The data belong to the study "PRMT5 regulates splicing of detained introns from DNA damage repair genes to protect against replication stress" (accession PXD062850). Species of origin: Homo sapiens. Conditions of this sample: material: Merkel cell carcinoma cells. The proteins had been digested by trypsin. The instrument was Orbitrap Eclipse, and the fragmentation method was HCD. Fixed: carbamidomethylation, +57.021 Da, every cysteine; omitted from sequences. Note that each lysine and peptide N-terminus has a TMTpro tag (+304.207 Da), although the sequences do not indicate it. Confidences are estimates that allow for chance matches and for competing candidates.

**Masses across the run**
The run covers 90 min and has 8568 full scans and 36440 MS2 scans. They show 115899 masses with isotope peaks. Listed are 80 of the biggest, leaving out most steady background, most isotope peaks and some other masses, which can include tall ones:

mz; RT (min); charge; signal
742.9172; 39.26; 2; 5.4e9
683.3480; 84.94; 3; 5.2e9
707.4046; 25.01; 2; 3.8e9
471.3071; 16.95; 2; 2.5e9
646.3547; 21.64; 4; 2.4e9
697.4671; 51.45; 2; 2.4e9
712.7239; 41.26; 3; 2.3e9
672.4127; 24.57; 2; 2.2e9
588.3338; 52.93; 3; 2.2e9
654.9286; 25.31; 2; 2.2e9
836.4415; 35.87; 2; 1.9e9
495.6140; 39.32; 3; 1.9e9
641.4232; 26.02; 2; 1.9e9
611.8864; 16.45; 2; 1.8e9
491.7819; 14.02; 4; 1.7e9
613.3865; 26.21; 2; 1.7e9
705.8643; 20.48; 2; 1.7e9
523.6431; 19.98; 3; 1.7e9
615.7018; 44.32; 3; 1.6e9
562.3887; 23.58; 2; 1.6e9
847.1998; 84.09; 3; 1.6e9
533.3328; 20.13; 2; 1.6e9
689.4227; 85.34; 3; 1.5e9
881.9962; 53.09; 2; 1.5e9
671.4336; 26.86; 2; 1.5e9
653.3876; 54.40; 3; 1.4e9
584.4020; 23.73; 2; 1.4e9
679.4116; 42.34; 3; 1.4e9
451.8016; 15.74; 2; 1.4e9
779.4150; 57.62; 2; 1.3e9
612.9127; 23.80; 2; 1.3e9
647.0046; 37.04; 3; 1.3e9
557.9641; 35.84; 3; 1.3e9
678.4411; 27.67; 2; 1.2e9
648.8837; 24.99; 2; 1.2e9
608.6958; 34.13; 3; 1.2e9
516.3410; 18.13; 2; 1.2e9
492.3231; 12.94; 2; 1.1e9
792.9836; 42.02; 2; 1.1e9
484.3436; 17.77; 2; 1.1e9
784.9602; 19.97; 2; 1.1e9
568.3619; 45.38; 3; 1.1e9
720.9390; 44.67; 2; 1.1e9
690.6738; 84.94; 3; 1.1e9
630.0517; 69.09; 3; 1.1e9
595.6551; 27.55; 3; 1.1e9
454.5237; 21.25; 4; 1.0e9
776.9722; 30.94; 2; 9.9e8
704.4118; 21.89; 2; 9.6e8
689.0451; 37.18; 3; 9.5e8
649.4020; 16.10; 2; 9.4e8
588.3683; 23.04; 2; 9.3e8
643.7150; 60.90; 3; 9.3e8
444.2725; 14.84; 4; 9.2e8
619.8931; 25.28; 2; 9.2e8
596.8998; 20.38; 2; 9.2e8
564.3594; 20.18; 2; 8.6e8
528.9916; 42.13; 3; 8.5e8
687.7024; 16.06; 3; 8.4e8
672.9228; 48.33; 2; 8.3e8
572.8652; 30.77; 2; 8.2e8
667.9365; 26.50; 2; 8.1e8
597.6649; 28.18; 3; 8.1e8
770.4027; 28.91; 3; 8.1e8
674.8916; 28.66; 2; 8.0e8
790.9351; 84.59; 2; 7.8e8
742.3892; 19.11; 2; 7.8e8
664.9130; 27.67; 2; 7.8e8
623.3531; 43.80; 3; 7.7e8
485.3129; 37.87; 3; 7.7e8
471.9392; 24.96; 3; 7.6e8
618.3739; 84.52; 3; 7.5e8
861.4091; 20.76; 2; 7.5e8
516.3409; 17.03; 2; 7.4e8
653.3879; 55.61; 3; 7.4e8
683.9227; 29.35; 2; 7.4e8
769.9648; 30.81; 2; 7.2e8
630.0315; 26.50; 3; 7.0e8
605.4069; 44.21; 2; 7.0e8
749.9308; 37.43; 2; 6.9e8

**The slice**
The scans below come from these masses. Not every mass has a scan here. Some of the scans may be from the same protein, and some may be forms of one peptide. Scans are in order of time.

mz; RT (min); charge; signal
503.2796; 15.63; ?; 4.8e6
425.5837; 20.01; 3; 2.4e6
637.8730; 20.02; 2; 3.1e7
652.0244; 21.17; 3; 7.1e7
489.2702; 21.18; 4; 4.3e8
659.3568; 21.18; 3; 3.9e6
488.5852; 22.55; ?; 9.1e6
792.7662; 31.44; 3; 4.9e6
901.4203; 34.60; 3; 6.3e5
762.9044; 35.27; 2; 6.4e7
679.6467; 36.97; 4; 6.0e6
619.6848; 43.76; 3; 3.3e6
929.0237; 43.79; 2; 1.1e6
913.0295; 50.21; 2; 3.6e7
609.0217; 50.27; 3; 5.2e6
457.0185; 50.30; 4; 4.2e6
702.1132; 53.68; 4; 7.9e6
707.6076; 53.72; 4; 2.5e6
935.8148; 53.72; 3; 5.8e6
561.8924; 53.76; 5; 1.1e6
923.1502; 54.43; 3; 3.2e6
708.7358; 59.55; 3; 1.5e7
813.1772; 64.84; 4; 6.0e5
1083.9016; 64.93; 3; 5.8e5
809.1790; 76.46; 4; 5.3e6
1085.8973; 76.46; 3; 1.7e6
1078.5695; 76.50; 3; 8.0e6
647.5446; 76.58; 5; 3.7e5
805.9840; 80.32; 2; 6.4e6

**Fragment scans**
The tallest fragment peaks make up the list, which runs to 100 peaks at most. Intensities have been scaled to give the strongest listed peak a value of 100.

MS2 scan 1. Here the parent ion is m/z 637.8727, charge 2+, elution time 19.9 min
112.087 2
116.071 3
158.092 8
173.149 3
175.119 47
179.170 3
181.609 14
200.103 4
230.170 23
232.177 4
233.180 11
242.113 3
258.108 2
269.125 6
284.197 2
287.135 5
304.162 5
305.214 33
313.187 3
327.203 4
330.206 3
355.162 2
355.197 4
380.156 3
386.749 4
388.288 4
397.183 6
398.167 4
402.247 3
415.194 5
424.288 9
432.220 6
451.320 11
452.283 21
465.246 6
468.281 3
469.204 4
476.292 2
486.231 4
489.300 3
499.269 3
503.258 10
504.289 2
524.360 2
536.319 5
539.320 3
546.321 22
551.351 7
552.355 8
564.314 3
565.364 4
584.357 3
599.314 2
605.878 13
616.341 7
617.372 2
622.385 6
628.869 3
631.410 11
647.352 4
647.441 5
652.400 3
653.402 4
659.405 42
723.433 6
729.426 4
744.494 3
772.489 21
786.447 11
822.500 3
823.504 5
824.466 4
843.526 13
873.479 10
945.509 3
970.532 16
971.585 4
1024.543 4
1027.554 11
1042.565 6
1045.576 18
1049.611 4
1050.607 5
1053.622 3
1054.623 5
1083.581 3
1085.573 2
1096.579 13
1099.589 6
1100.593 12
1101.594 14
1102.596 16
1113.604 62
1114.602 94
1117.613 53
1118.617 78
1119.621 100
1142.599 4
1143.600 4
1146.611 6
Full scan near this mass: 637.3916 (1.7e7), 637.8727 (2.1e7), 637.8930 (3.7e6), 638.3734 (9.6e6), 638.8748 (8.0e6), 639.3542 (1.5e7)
Peaks accounted for:
112.087	immonium R-17
158.092	y1-17
175.119	y1
284.197	int. GLL
287.135	y2-17
304.162	y2
305.214	tag ion
313.187	int. LAQ
415.194	y3-17
432.220	y3
486.231	y4-17
489.300	b2
503.258	y4
546.321	b3
599.314	y5-17
616.341	y5
628.869	parent-18(2+)
631.410	a4
659.405	b4
729.426	y6
744.494	a5
772.489	b5
786.447	y7
843.526	b6
873.479	y8
971.585	b7
Top candidate: PSGLLAQER
Match confidence: confident

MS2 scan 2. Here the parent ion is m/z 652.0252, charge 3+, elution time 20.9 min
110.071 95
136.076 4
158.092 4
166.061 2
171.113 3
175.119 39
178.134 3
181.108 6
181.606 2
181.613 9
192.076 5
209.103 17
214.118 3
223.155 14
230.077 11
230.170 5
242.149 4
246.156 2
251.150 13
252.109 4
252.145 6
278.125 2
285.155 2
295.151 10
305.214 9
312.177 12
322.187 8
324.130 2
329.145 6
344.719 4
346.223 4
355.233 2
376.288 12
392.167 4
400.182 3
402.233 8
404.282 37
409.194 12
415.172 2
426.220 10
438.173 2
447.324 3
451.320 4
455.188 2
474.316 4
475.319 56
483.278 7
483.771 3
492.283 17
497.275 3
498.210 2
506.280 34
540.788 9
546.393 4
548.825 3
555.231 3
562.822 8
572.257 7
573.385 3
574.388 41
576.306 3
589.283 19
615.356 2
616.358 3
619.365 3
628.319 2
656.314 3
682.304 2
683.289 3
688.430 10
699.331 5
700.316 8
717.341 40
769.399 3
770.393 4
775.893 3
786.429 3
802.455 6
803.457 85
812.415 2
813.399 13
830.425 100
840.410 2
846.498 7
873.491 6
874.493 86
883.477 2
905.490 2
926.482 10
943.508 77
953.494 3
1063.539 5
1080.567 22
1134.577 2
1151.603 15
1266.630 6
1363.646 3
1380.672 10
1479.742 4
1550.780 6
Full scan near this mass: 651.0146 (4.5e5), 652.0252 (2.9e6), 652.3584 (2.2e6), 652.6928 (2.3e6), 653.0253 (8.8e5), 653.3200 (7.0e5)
Peaks accounted for:
110.071	immonium H
136.076	immonium Y
158.092	y1-17
171.113	int. AV
175.119	y1
181.108	int. AH-28
209.103	int. AH
214.118	int. VN
223.155	int. HL-28
230.077	int. ND
242.149	int. LQ
251.150	int. HL
252.109	int. NH
285.155	int. AVN
305.214	tag ion
312.177	y2
322.187	int. AHL
324.130	int. DAH
329.145	int. VND
355.233	int. LLQ
376.288	a1
400.182	int. AVND
404.282	b1
409.194	y3-17
415.172	int. YNH
426.220	y3
438.173	int. NDAH
447.324	a2
475.319	b2
497.275	b7-18(2+)
506.280	b7(2+)
540.788	y8(2+)
546.393	a3
562.822	b8(2+)
572.257	y4-17
574.388	b3
576.306	y9(2+)
589.283	y4
619.365	b9(2+)
688.430	b4
700.316	y5-17
717.341	y5
775.893	y13(2+)
786.429	b5-17
803.457	b5
813.399	y6-17
830.425	y6
846.498	a6
874.493	b6
926.482	y7-17
943.508	y7
1063.539	y8-17
1080.567	y8
1134.577	y9-17
1151.603	y9
1266.630	y10
1363.646	y11-17
1380.672	y11
1479.742	y12
1550.780	y13
Top candidate: VAVNDAHLLQYNHR
Match confidence: confident

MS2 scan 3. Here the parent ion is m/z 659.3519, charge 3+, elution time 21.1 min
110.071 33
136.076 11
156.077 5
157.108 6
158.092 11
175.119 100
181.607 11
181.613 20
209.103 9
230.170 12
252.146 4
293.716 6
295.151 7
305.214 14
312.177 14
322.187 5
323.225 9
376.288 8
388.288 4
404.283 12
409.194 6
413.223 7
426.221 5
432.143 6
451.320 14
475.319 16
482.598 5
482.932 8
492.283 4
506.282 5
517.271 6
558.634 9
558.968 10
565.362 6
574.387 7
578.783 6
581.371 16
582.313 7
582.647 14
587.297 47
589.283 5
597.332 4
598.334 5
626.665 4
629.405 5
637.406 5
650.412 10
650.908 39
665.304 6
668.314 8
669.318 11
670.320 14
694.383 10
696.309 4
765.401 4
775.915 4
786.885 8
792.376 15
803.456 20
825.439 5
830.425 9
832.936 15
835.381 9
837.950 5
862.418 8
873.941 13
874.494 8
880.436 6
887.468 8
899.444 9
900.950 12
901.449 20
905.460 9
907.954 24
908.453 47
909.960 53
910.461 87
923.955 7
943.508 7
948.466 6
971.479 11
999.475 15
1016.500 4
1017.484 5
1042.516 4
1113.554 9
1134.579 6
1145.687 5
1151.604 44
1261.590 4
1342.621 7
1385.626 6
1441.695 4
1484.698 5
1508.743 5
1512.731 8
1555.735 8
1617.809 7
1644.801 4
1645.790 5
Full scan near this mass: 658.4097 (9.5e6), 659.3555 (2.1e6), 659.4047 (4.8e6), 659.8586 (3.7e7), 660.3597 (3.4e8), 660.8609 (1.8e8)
Relative to scan 2, this peptide measures about 21.98 Da heavier. Shared peaks include that scan's b3, y1, y2, y3, y4, y6, y7 and y9. Shifted by that mass, divided by the ion's charge: scan 2's b5 to 825.439, b7(2+) to 517.271, y13(2+) to 786.885.
Peaks accounted for:
110.071	immonium H
136.076	immonium Y
157.108	y1-18
158.092	y1-17
175.119	y1
305.214	tag ion
312.177	y2
322.187	int. AHL
376.288	a1
404.283	b1
409.194	y3-17
426.221	y3
475.319	b2
517.271	b7(2+)
574.387	b3
589.283	y4
694.383	b10(2+)
775.915	b11(2+)
786.885	y13(2+)
825.439	b5
830.425	y6
832.936	b12(2+)
943.508	y7
1016.500	b7-17
1134.579	y9-17
1151.604	y9
1385.626	y11-17
1484.698	y12-17
1555.735	y13-17
Top candidate: VAVNDAHLLQYNHR plus a sodium ion in place of a proton (+21.982 Da), site not determined
Match confidence: probable

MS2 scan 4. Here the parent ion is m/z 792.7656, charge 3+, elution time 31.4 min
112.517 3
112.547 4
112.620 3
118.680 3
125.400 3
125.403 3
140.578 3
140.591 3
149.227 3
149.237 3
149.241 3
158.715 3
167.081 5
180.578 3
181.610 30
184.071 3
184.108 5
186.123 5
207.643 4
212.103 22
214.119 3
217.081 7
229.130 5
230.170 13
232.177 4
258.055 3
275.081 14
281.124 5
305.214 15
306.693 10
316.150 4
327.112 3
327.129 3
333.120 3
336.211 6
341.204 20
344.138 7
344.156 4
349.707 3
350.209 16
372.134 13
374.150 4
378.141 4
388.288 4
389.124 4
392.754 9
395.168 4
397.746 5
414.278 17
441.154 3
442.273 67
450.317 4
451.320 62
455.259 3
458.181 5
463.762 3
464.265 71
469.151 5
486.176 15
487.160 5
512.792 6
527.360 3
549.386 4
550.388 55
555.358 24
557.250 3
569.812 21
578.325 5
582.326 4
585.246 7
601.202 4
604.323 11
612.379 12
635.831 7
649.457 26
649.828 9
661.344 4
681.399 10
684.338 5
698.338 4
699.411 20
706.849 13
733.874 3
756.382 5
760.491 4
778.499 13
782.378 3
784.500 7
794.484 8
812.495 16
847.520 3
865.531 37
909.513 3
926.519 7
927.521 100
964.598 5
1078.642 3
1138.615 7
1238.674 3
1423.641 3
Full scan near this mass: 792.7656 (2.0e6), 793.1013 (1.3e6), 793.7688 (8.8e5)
Peaks accounted for:
184.108	int. PN-28
186.123	int. NV-28
212.103	int. PN
214.119	int. NV
217.081	int. SE
275.081	int. NC
305.214	tag ion
306.693	b3(2+)
316.150	int. SID
327.129	int. DPN
341.204	b4-18(2+)
350.209	b4(2+)
372.134	int. PNC
374.150	int. CNV
389.124	int. NCN
397.746	b5-18(2+)
414.278	a1
442.273	b1
451.320	y1
455.259	b6-18(2+)
464.265	b6(2+)
486.176	int. PNCN
487.160	int. DPNC
512.792	b7(2+)
527.360	a2
550.388	y2
555.358	b2
569.812	b8(2+)
585.246	int. PNCNV
612.379	b3
649.457	y3
649.828	b9(2+)
681.399	b4-18
698.338	b10-17(2+)
699.411	b4
706.849	b10(2+)
756.382	b11(2+)
760.491	y4-18
778.499	y4
784.500	a5
794.484	b5-18
812.495	b5
847.520	y5-18
865.531	y5
909.513	b6-18
927.521	b6
964.598	y6
1078.642	y7
1138.615	b8
1238.674	y8
Top candidate: HIGSIDPNCNVSEVVK
Match confidence: confident

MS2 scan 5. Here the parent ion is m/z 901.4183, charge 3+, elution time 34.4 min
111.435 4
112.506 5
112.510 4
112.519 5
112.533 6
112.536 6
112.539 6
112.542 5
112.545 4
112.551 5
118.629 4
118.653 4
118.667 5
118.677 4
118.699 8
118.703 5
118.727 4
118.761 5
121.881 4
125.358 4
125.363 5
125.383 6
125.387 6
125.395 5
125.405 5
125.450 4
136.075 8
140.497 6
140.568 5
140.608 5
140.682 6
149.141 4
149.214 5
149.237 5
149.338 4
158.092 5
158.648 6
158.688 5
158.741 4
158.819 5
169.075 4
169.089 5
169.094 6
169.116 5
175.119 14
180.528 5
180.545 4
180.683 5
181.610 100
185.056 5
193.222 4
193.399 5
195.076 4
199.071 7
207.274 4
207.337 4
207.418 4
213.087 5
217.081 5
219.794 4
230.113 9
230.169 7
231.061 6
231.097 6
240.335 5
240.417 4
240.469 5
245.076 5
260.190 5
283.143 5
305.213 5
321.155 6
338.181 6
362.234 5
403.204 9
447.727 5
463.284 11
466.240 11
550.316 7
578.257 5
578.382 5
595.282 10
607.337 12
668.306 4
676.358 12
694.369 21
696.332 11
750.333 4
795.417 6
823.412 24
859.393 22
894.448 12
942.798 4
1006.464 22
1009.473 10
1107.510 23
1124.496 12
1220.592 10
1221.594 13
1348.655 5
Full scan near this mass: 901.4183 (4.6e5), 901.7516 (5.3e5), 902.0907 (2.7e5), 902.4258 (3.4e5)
Peaks accounted for:
136.075	immonium Y
158.092	y1-17
175.119	y1
305.213	tag ion
321.155	y2-17
338.181	y2
362.234	b1
463.284	b2
466.240	y3
550.316	b3
578.257	y4-17
595.282	y4
607.337	b4
676.358	b5-18
694.369	b5
696.332	y5
795.417	a6
823.412	b6
859.393	y6
894.448	b7
1006.464	y7
1009.473	b8
1107.510	y8
1124.496	b9
1220.592	y9
1221.594	y9 M+1
1348.655	y10
Top candidate: GTSGSEADDETQLTFYTEQYR
Match confidence: confident

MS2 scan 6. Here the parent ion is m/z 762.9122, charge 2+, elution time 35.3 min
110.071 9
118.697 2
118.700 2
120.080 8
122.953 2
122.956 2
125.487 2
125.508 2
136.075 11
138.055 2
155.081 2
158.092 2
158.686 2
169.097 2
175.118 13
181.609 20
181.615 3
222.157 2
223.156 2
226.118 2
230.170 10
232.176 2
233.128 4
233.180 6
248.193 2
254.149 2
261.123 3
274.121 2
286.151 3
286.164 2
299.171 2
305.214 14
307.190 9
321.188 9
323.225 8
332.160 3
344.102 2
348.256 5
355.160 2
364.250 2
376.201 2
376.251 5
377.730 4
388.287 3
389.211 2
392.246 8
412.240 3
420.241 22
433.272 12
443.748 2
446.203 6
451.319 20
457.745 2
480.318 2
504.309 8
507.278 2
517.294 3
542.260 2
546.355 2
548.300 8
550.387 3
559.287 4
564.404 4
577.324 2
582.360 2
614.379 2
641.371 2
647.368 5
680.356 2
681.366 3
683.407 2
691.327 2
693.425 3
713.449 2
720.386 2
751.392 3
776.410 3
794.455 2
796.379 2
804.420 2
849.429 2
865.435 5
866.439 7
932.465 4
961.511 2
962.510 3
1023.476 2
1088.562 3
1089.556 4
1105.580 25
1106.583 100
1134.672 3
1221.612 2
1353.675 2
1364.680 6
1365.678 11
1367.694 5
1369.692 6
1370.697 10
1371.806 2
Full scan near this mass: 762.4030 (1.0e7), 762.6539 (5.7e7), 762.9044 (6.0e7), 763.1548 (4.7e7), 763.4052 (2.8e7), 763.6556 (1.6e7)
Peaks accounted for:
136.075	immonium Y
158.092	y1-17
175.118	y1
286.151	y2-17
305.214	tag ion
392.246	a1
420.241	b1
517.294	b2
680.356	b3
751.392	b4
865.435	b5
1088.562	y9-17
1089.556	y9-17 M+1
1105.580	y9
Top candidate: DPYANLMLQR
Match confidence: probable

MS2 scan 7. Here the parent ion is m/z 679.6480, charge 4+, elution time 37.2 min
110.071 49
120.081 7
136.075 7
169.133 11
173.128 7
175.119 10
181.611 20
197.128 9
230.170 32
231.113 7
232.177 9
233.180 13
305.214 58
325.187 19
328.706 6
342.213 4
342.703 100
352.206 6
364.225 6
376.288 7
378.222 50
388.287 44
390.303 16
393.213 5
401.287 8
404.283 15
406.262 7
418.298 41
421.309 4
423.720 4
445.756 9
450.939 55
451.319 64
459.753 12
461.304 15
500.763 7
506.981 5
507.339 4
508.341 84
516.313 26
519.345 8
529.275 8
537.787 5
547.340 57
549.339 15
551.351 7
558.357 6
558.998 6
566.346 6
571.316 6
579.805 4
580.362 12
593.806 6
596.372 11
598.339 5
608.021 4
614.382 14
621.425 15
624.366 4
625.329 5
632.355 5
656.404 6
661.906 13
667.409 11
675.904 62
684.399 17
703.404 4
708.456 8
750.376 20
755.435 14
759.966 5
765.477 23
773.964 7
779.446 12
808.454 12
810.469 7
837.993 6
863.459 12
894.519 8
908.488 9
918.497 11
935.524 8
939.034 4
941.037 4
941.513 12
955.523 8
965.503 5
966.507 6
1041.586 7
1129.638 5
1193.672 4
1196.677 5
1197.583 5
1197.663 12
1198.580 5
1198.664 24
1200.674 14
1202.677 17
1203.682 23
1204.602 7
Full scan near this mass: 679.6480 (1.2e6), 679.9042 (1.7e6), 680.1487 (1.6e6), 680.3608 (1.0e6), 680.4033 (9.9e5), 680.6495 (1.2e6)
Peaks accounted for:
110.071	immonium H
120.081	immonium F
136.075	immonium Y
169.133	int. PV-28
197.128	int. PV
305.214	tag ion
325.187	int. PVQ
342.703	b3(2+)
378.222	b4(2+)
390.303	a1
418.298	b1
450.939	b6(3+)
451.319	y1
459.753	b5(2+)
508.341	y2
516.313	b8(3+)
519.345	a2
547.340	b2
558.998	b9(3+)
596.372	int. YK
608.021	b10(3+)
621.425	y3
656.404	a3
667.409	int. AYK
675.904	b6(2+)
684.399	b3
708.456	y4
755.435	b4
765.477	y5
773.964	b8(2+)
837.993	b9(2+)
894.519	y6
918.497	b5
1041.586	y7
Top candidate: LEHAYKPVQFEGSLGK
Match confidence: confident

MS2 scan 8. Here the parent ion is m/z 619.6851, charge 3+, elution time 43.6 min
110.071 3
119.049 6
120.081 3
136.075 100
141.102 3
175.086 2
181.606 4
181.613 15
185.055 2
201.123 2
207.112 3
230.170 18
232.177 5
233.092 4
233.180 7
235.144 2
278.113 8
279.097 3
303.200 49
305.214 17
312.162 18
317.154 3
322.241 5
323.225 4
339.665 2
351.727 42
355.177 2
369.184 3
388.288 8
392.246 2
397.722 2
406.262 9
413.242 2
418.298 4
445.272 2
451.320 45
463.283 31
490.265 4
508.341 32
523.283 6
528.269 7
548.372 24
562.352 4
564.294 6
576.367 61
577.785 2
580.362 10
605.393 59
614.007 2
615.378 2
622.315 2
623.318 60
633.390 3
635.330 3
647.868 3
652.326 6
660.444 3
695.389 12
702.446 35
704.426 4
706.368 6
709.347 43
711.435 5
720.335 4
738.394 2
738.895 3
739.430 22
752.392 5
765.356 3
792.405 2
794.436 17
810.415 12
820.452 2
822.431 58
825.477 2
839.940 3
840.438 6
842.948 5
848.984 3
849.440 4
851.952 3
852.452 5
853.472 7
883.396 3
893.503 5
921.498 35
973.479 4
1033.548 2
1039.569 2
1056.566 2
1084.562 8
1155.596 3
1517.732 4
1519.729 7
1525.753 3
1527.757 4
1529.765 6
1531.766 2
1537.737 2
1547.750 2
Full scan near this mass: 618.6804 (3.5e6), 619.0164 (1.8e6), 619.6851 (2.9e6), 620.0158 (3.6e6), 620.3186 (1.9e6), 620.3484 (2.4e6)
Peaks accounted for:
136.075	immonium Y
303.200	y3(2+)
305.214	tag ion
351.727	y4(2+)
451.320	y1
508.341	y2
523.283	b1
605.393	y3
614.007	parent-17(3+)
652.326	b2
702.446	y4
709.347	b3
794.436	a4
822.431	b4
893.503	a5
921.498	b5
1056.566	a6
1084.562	b6
1155.596	b7
Top candidate: W(+31.99)EGLVYAPPGK
Match confidence: probable

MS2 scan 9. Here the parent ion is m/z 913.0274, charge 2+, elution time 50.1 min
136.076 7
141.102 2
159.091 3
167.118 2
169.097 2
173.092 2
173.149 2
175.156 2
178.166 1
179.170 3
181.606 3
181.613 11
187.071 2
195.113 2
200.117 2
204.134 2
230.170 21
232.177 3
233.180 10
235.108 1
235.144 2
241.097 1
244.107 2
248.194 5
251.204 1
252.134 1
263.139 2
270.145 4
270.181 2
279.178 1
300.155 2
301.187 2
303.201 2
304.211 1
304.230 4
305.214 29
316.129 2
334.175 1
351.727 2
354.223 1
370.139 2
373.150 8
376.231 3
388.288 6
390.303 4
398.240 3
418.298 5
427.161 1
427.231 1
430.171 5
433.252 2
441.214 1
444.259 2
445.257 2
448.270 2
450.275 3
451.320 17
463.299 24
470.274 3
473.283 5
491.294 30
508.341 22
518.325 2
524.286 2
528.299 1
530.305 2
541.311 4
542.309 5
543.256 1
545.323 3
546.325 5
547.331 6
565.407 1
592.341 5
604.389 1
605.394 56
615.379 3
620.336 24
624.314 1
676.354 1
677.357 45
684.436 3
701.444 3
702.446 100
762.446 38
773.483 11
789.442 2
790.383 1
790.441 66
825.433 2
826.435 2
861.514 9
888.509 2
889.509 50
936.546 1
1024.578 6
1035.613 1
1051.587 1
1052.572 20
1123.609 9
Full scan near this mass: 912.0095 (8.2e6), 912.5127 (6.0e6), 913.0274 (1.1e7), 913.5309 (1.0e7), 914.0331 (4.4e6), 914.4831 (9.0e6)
Relative to scan 8, the neutral mass is about 31.99 Da lighter. The peaks in common include scan 8's y1, y2, y3 and y4. Shifted by that mass: that scan's b1 to 491.294, b2 to 620.336, b3 to 677.357, b4 to 790.441, b5 to 889.509.
Peaks accounted for:
136.076	immonium Y
141.102	int. AP-28
159.091	immonium W
167.118	int. PP-28
169.097	int. AP
187.071	int. EG
195.113	int. PP
235.108	int. YA
235.144	int. VY-28
252.134	int. PPG
263.139	int. VY
270.181	int. GLV
300.155	int. EGL
305.214	tag ion
334.175	int. VYA
451.320	y1
463.299	a1
491.294	b1
508.341	y2
592.341	a2
605.394	y3
620.336	b2
677.357	b3
684.436	y4-18
702.446	y4
762.446	a4
773.483	y5
790.441	b4
861.514	a5
889.509	b5
936.546	y6
1024.578	a6
1035.613	y7
1052.572	b6
1123.609	b7
Top candidate: WEGLVYAPPGK
Match confidence: confident

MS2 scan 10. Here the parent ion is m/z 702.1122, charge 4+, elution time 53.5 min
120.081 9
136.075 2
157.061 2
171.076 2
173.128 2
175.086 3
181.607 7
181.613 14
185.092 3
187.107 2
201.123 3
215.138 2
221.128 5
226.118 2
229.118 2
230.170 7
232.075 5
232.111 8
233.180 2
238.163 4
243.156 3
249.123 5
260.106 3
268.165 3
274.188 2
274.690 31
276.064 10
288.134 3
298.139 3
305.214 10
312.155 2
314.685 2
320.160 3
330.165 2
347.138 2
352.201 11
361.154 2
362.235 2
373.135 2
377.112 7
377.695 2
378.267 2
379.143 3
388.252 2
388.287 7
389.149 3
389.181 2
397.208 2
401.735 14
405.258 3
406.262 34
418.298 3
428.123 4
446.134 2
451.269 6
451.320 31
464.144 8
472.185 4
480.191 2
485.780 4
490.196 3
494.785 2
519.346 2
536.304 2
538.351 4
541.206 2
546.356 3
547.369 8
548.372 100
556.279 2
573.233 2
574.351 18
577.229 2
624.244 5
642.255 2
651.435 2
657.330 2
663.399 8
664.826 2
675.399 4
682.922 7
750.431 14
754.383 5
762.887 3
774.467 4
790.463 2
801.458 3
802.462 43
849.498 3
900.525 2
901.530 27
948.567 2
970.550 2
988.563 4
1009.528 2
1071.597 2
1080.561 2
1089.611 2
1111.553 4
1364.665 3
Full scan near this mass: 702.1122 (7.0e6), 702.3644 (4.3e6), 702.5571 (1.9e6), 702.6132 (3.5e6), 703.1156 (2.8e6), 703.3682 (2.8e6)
Peaks accounted for:
120.081	immonium F
187.107	int. VS
201.123	int. EV-28
215.138	int. IT
221.128	int. TF-28
229.118	int. EV
232.075	int. AC
232.111	int. CV-28
249.123	int. TF
260.106	int. CV
274.690	y2(2+)
276.064	int. CD
298.139	int. PAE
305.214	tag ion
312.155	int. DIT-18
320.160	int. TFA
330.165	int. DIT
347.138	int. CVS
377.112	int. TCD
378.267	a1
379.143	int. FAC
389.149	int. CDI
397.208	int. PAEV
406.262	b1
451.320	y1
464.144	int. STCD
480.191	int. TFAC
490.196	int. TCDI
546.356	a3
548.372	y2
574.351	b3
663.399	y3
750.431	y4
774.467	a5
802.462	b5
849.498	y5
901.530	b6
970.550	b7-18
988.563	b7
1009.528	y6
1071.597	b8-18
1080.561	y7
1089.611	b8
1364.665	b10
Top candidate: TPAEVVSTCDITFACVSDPK
Match confidence: confident

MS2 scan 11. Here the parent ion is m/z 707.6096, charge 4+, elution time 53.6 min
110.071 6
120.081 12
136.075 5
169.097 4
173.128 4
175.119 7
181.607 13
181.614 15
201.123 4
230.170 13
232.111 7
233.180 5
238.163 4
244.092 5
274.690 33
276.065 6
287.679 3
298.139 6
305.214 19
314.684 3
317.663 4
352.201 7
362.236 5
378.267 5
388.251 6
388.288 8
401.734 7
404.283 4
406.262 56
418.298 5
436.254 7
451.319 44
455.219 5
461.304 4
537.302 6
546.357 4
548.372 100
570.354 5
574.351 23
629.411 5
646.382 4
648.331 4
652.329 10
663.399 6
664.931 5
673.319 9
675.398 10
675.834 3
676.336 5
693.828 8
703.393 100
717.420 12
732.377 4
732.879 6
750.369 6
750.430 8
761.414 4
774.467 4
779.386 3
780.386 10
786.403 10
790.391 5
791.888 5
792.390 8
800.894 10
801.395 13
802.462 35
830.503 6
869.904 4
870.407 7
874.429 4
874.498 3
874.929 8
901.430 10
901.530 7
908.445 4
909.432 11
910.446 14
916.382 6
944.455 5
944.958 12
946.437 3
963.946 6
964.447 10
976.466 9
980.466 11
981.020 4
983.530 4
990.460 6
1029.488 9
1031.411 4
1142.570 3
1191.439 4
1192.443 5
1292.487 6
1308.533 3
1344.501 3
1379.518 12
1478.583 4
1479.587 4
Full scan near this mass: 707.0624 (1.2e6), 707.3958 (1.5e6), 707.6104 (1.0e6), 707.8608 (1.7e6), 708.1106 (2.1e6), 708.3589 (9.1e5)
Peaks accounted for: none
Top candidate: no confident match

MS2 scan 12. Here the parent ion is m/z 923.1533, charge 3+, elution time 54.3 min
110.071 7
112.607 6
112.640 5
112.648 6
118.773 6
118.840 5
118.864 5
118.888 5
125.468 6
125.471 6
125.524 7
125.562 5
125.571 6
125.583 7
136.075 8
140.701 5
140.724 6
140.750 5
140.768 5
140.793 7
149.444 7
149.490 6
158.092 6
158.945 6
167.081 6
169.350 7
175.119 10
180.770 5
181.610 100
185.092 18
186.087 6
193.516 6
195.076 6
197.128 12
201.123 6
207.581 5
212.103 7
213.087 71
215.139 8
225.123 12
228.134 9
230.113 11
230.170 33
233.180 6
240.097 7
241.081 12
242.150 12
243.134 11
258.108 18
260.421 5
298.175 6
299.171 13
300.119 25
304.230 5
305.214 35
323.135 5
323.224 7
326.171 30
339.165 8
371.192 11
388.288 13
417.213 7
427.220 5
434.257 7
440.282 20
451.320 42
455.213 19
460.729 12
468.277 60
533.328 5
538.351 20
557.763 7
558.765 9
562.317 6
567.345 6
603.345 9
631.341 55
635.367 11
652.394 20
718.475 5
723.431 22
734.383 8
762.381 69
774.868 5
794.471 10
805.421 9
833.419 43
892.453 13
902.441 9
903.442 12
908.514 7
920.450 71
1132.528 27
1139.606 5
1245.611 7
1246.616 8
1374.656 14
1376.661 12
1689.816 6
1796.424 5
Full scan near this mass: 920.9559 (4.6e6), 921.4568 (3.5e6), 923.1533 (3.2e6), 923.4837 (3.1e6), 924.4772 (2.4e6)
Peaks accounted for:
136.075	immonium Y
299.171	int. INA
300.119	int. SPD
305.214	tag ion
326.171	int. PDL
371.192	int. EIQ
440.282	a1
451.320	y1
455.213	int. PDLE
468.277	b1
538.351	y2
603.345	a2
631.341	b2
635.367	y3-17
652.394	y3
723.431	y4
734.383	a3
762.381	b3
794.471	y5
805.421	a4
833.419	b4
892.453	a5
902.441	b5-18
903.442	b5-18 M+1
908.514	y6
920.450	b5
1132.528	b7
1245.611	b8
1246.616	b8 M+1
1374.656	b9
Top candidate: YYMASPDLEIQEINAANSK with an M+2 precursor
Match confidence: confident

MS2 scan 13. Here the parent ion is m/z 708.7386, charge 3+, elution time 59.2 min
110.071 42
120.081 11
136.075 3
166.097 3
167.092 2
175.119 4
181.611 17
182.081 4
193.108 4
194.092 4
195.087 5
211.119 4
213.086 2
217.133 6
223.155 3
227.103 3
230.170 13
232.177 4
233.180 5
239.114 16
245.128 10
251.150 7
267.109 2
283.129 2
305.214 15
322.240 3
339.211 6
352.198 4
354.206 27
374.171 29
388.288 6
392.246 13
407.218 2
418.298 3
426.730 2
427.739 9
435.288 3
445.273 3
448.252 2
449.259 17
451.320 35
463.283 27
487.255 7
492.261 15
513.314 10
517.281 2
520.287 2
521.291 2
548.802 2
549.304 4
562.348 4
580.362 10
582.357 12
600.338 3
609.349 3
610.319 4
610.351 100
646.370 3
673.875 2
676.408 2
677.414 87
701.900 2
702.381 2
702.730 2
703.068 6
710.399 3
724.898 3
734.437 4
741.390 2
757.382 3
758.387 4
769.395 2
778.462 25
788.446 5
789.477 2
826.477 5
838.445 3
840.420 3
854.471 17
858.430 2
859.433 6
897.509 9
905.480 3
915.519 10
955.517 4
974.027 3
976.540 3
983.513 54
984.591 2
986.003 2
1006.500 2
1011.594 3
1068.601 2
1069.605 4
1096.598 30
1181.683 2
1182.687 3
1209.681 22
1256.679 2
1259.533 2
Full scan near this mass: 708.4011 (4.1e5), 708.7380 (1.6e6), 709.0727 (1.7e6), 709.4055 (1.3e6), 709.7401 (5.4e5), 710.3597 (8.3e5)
Peaks accounted for:
110.071	immonium H
120.081	immonium F
211.119	int. HT-28
217.133	int. FP-28
223.155	int. LH-28
227.103	int. PE
239.114	int. HT
245.128	int. FP
251.150	int. LH
305.214	tag ion
339.211	y3(2+)
352.198	int. LHT
374.171	int. PFE
392.246	b1
435.288	a2
445.273	b2-18
449.259	y5-18(2+)
451.320	y1
463.283	b2
487.255	int. PFEL
562.348	y2-18
580.362	y2
582.357	a3
600.338	int. PFELL
610.351	b3
673.875	b9(2+)
677.414	y3
702.730	parent-18(3+)
703.068	parent-17(3+)
778.462	y4
826.477	a5
854.471	b5
897.509	y5-18
915.519	y5
955.517	a6
983.513	b6
1068.601	a7
1096.598	b7
1181.683	a8
1182.687	a8 M+1
1209.681	b8
Top candidate: SAFPFELLHTPEK
Match confidence: confident

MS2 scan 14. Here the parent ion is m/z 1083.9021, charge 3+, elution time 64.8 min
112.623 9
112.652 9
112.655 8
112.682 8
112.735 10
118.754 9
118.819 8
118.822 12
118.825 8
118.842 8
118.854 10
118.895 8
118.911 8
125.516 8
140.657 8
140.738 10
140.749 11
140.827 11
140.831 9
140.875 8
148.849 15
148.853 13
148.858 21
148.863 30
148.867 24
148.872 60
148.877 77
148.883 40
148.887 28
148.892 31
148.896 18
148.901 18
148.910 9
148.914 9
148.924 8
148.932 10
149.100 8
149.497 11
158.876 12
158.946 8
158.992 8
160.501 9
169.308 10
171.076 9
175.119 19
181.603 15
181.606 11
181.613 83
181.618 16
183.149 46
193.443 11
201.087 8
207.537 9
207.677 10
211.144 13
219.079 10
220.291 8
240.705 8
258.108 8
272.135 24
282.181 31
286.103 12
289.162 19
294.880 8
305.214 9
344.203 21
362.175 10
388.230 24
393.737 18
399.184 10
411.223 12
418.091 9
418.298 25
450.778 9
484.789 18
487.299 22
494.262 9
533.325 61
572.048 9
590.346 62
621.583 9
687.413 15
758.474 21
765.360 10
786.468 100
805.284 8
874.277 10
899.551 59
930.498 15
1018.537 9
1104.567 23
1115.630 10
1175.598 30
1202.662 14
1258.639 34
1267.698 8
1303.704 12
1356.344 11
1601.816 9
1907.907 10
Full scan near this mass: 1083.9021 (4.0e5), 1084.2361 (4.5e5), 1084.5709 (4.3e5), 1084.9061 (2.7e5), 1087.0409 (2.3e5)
Peaks accounted for:
175.119	y1
272.135	y2-17
282.181	int. PIA
289.162	y2
305.214	tag ion
362.175	int. TIM(+15.99)
388.230	y3
411.223	int. PIAE
418.298	b1
487.299	y4
533.325	b2
590.346	b3
758.474	a5
786.468	b5
899.551	b6
930.498	y8
1104.567	y10
1115.630	b8
1175.598	y11
1202.662	b9
1258.639	y12-64
1303.704	b10
1601.816	y15-64
Top candidate: IDGPVISESTPIAETIM(+15.99)ASSNESLVVNR
Match confidence: confident

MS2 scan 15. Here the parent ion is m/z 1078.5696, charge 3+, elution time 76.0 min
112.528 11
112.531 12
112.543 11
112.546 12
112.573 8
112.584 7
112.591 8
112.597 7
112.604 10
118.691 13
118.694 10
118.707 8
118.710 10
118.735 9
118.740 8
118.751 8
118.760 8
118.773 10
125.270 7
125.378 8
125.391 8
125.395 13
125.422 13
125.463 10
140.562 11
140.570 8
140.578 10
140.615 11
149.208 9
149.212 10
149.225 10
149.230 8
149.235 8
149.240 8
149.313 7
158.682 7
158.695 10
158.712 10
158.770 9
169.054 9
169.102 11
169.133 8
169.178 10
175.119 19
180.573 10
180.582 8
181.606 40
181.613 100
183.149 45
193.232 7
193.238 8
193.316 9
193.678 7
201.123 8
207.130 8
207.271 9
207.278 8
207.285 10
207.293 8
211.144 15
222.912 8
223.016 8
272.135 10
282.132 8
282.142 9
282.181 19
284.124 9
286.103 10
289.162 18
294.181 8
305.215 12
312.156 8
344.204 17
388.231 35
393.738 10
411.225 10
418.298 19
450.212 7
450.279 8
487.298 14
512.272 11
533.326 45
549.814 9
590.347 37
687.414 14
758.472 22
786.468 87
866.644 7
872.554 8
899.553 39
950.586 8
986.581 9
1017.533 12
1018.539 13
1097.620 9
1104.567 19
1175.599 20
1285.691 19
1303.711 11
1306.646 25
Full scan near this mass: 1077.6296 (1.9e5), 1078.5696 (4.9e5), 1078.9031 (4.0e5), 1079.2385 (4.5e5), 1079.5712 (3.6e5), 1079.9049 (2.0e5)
Against scan 14, this peptide measures about 16.00 Da lighter. The peaks in common include scan 14's b6, b10, y1, y2, y3, y4, y10 and y11.
Peaks accounted for:
175.119	y1
272.135	y2-17
282.181	int. PIA
289.162	y2
305.215	tag ion
388.231	y3
411.225	int. PIAE
418.298	b1
487.298	y4
512.272	int. PIAET
533.326	b2
590.347	b3
687.414	y6
758.472	a5
786.468	b5
899.553	b6
986.581	b7
1017.533	y9
1018.539	y9 M+1
1097.620	b8-18
1104.567	y10
1175.599	y11
1285.691	b10-18
1303.711	b10
1306.646	y12
Top candidate: IDGPVISESTPIAETIMASSNESLVVNR
Match confidence: confident

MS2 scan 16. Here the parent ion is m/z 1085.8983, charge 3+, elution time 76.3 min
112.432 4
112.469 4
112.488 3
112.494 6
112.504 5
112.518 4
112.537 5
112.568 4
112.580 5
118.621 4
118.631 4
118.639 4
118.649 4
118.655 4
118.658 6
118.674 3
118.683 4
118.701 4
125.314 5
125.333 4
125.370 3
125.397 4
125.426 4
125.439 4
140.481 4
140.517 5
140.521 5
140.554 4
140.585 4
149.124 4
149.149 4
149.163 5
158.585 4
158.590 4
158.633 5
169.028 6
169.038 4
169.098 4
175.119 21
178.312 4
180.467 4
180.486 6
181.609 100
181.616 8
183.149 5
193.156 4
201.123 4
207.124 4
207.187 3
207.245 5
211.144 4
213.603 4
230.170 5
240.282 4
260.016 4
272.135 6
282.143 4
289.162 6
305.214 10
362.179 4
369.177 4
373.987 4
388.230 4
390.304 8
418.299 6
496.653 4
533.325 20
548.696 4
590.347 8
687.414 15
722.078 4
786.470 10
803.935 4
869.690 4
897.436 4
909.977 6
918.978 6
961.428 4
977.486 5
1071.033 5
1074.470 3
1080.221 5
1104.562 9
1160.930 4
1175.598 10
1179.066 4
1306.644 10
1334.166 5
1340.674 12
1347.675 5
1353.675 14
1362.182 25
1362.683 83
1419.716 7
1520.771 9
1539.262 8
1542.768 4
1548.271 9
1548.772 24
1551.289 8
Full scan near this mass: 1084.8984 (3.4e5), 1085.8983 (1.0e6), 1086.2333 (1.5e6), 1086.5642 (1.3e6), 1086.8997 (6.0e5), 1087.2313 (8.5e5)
Relative to scan 15, this peptide measures about 21.99 Da heavier. The peaks in common include that scan's b5, y1, y2, y3, y6, y10, y11 and y12.
Peaks accounted for:
175.119	y1
272.135	y2-17
289.162	y2
305.214	tag ion
369.177	int. DGPV
388.230	y3
390.304	a1
418.299	b1
533.325	b2
590.347	b3
687.414	y6
786.470	b5
1071.033	y20(2+)
1080.221	parent-17(3+)
1104.562	y10
1175.598	y11
1179.066	y22(2+)
1306.644	y12
1353.675	y26-17(2+)
1362.182	y26(2+)
1419.716	y13
1520.771	y14
Top candidate: IDGPVISESTPIAETIMASSNESLVVNR plus a sodium ion in place of a proton (+21.982 Da), site not determined
Match confidence: probable

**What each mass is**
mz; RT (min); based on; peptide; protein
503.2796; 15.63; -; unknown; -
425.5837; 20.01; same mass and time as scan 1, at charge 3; PSGLLAQER; THRAP3
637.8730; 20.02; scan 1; PSGLLAQER; THRAP3
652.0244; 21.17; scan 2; VAVNDAHLLQYNHR; LGALS3
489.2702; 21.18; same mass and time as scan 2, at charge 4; VAVNDAHLLQYNHR; LGALS3
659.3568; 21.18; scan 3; VAVNDAHLLQYNHR with a sodium ion in place of a proton (+21.982 Da); the site is not settled; LGALS3
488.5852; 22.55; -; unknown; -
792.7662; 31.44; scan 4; HIGSIDPNCNVSEVVK; PDK2
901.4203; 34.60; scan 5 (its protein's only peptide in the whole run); GTSGSEADDETQLTFYTEQYR; ASTN2 (rests on one peptide)
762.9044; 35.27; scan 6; DPYANLMLQR; PATL1
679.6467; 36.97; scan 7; LEHAYKPVQFEGSLGK; PATL1
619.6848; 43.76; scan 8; W(+31.99)EGLVYAPPGK; THRAP3
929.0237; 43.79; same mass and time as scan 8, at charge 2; W(+31.99)EGLVYAPPGK; THRAP3
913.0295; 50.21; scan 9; WEGLVYAPPGK; THRAP3
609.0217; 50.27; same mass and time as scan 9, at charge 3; WEGLVYAPPGK; THRAP3
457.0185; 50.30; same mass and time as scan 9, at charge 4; WEGLVYAPPGK; THRAP3
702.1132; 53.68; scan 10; TPAEVVSTCDITFACVSDPK; GLYR1
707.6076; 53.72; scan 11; unknown; -
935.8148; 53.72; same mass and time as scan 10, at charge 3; TPAEVVSTCDITFACVSDPK; GLYR1
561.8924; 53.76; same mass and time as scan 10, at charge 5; TPAEVVSTCDITFACVSDPK; GLYR1
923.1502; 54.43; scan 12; YYMASPDLEIQEINAANSK with an M+2 precursor; PDK2
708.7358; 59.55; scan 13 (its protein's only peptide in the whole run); SAFPFELLHTPEK; EPHX1 (rests on one peptide)
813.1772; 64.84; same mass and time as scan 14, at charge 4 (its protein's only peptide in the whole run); IDGPVISESTPIAETIM(+15.99)ASSNESLVVNR; TMPO (rests on one peptide)
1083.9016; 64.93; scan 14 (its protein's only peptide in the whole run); IDGPVISESTPIAETIM(+15.99)ASSNESLVVNR; TMPO (rests on one peptide)
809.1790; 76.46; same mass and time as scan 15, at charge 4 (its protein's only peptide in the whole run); IDGPVISESTPIAETIMASSNESLVVNR; TMPO (rests on one peptide)
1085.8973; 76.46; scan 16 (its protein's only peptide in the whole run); IDGPVISESTPIAETIMASSNESLVVNR + a sodium ion in place of a proton (+21.982 Da) (site open); TMPO (rests on one peptide)
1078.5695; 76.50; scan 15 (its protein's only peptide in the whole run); IDGPVISESTPIAETIMASSNESLVVNR; TMPO (rests on one peptide)
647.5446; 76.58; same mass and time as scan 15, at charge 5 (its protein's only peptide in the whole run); IDGPVISESTPIAETIMASSNESLVVNR; TMPO (rests on one peptide)
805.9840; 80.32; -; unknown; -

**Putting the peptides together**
- Scans 1, 8 and 9: 2 peptides of Thyroid hormone receptor-associated protein 3 (THRAP3, Q9Y2W1). These scans cover residues 471-481 and 583-591 of its 955 residues.
- Scans 4 and 12: 2 peptides of [Pyruvate dehydrogenase (acetyl-transferring)] kinase isozyme 2, mitochondrial (PDK2, Q15119). These scans cover residues 187-202 and 215-233 of its 407 residues.
- Scans 6 and 7: 2 peptides of Protein PAT1 homolog 1 (PATL1, Q86TB9). These scans cover residues 399-408 and 469-484 of its 770 residues.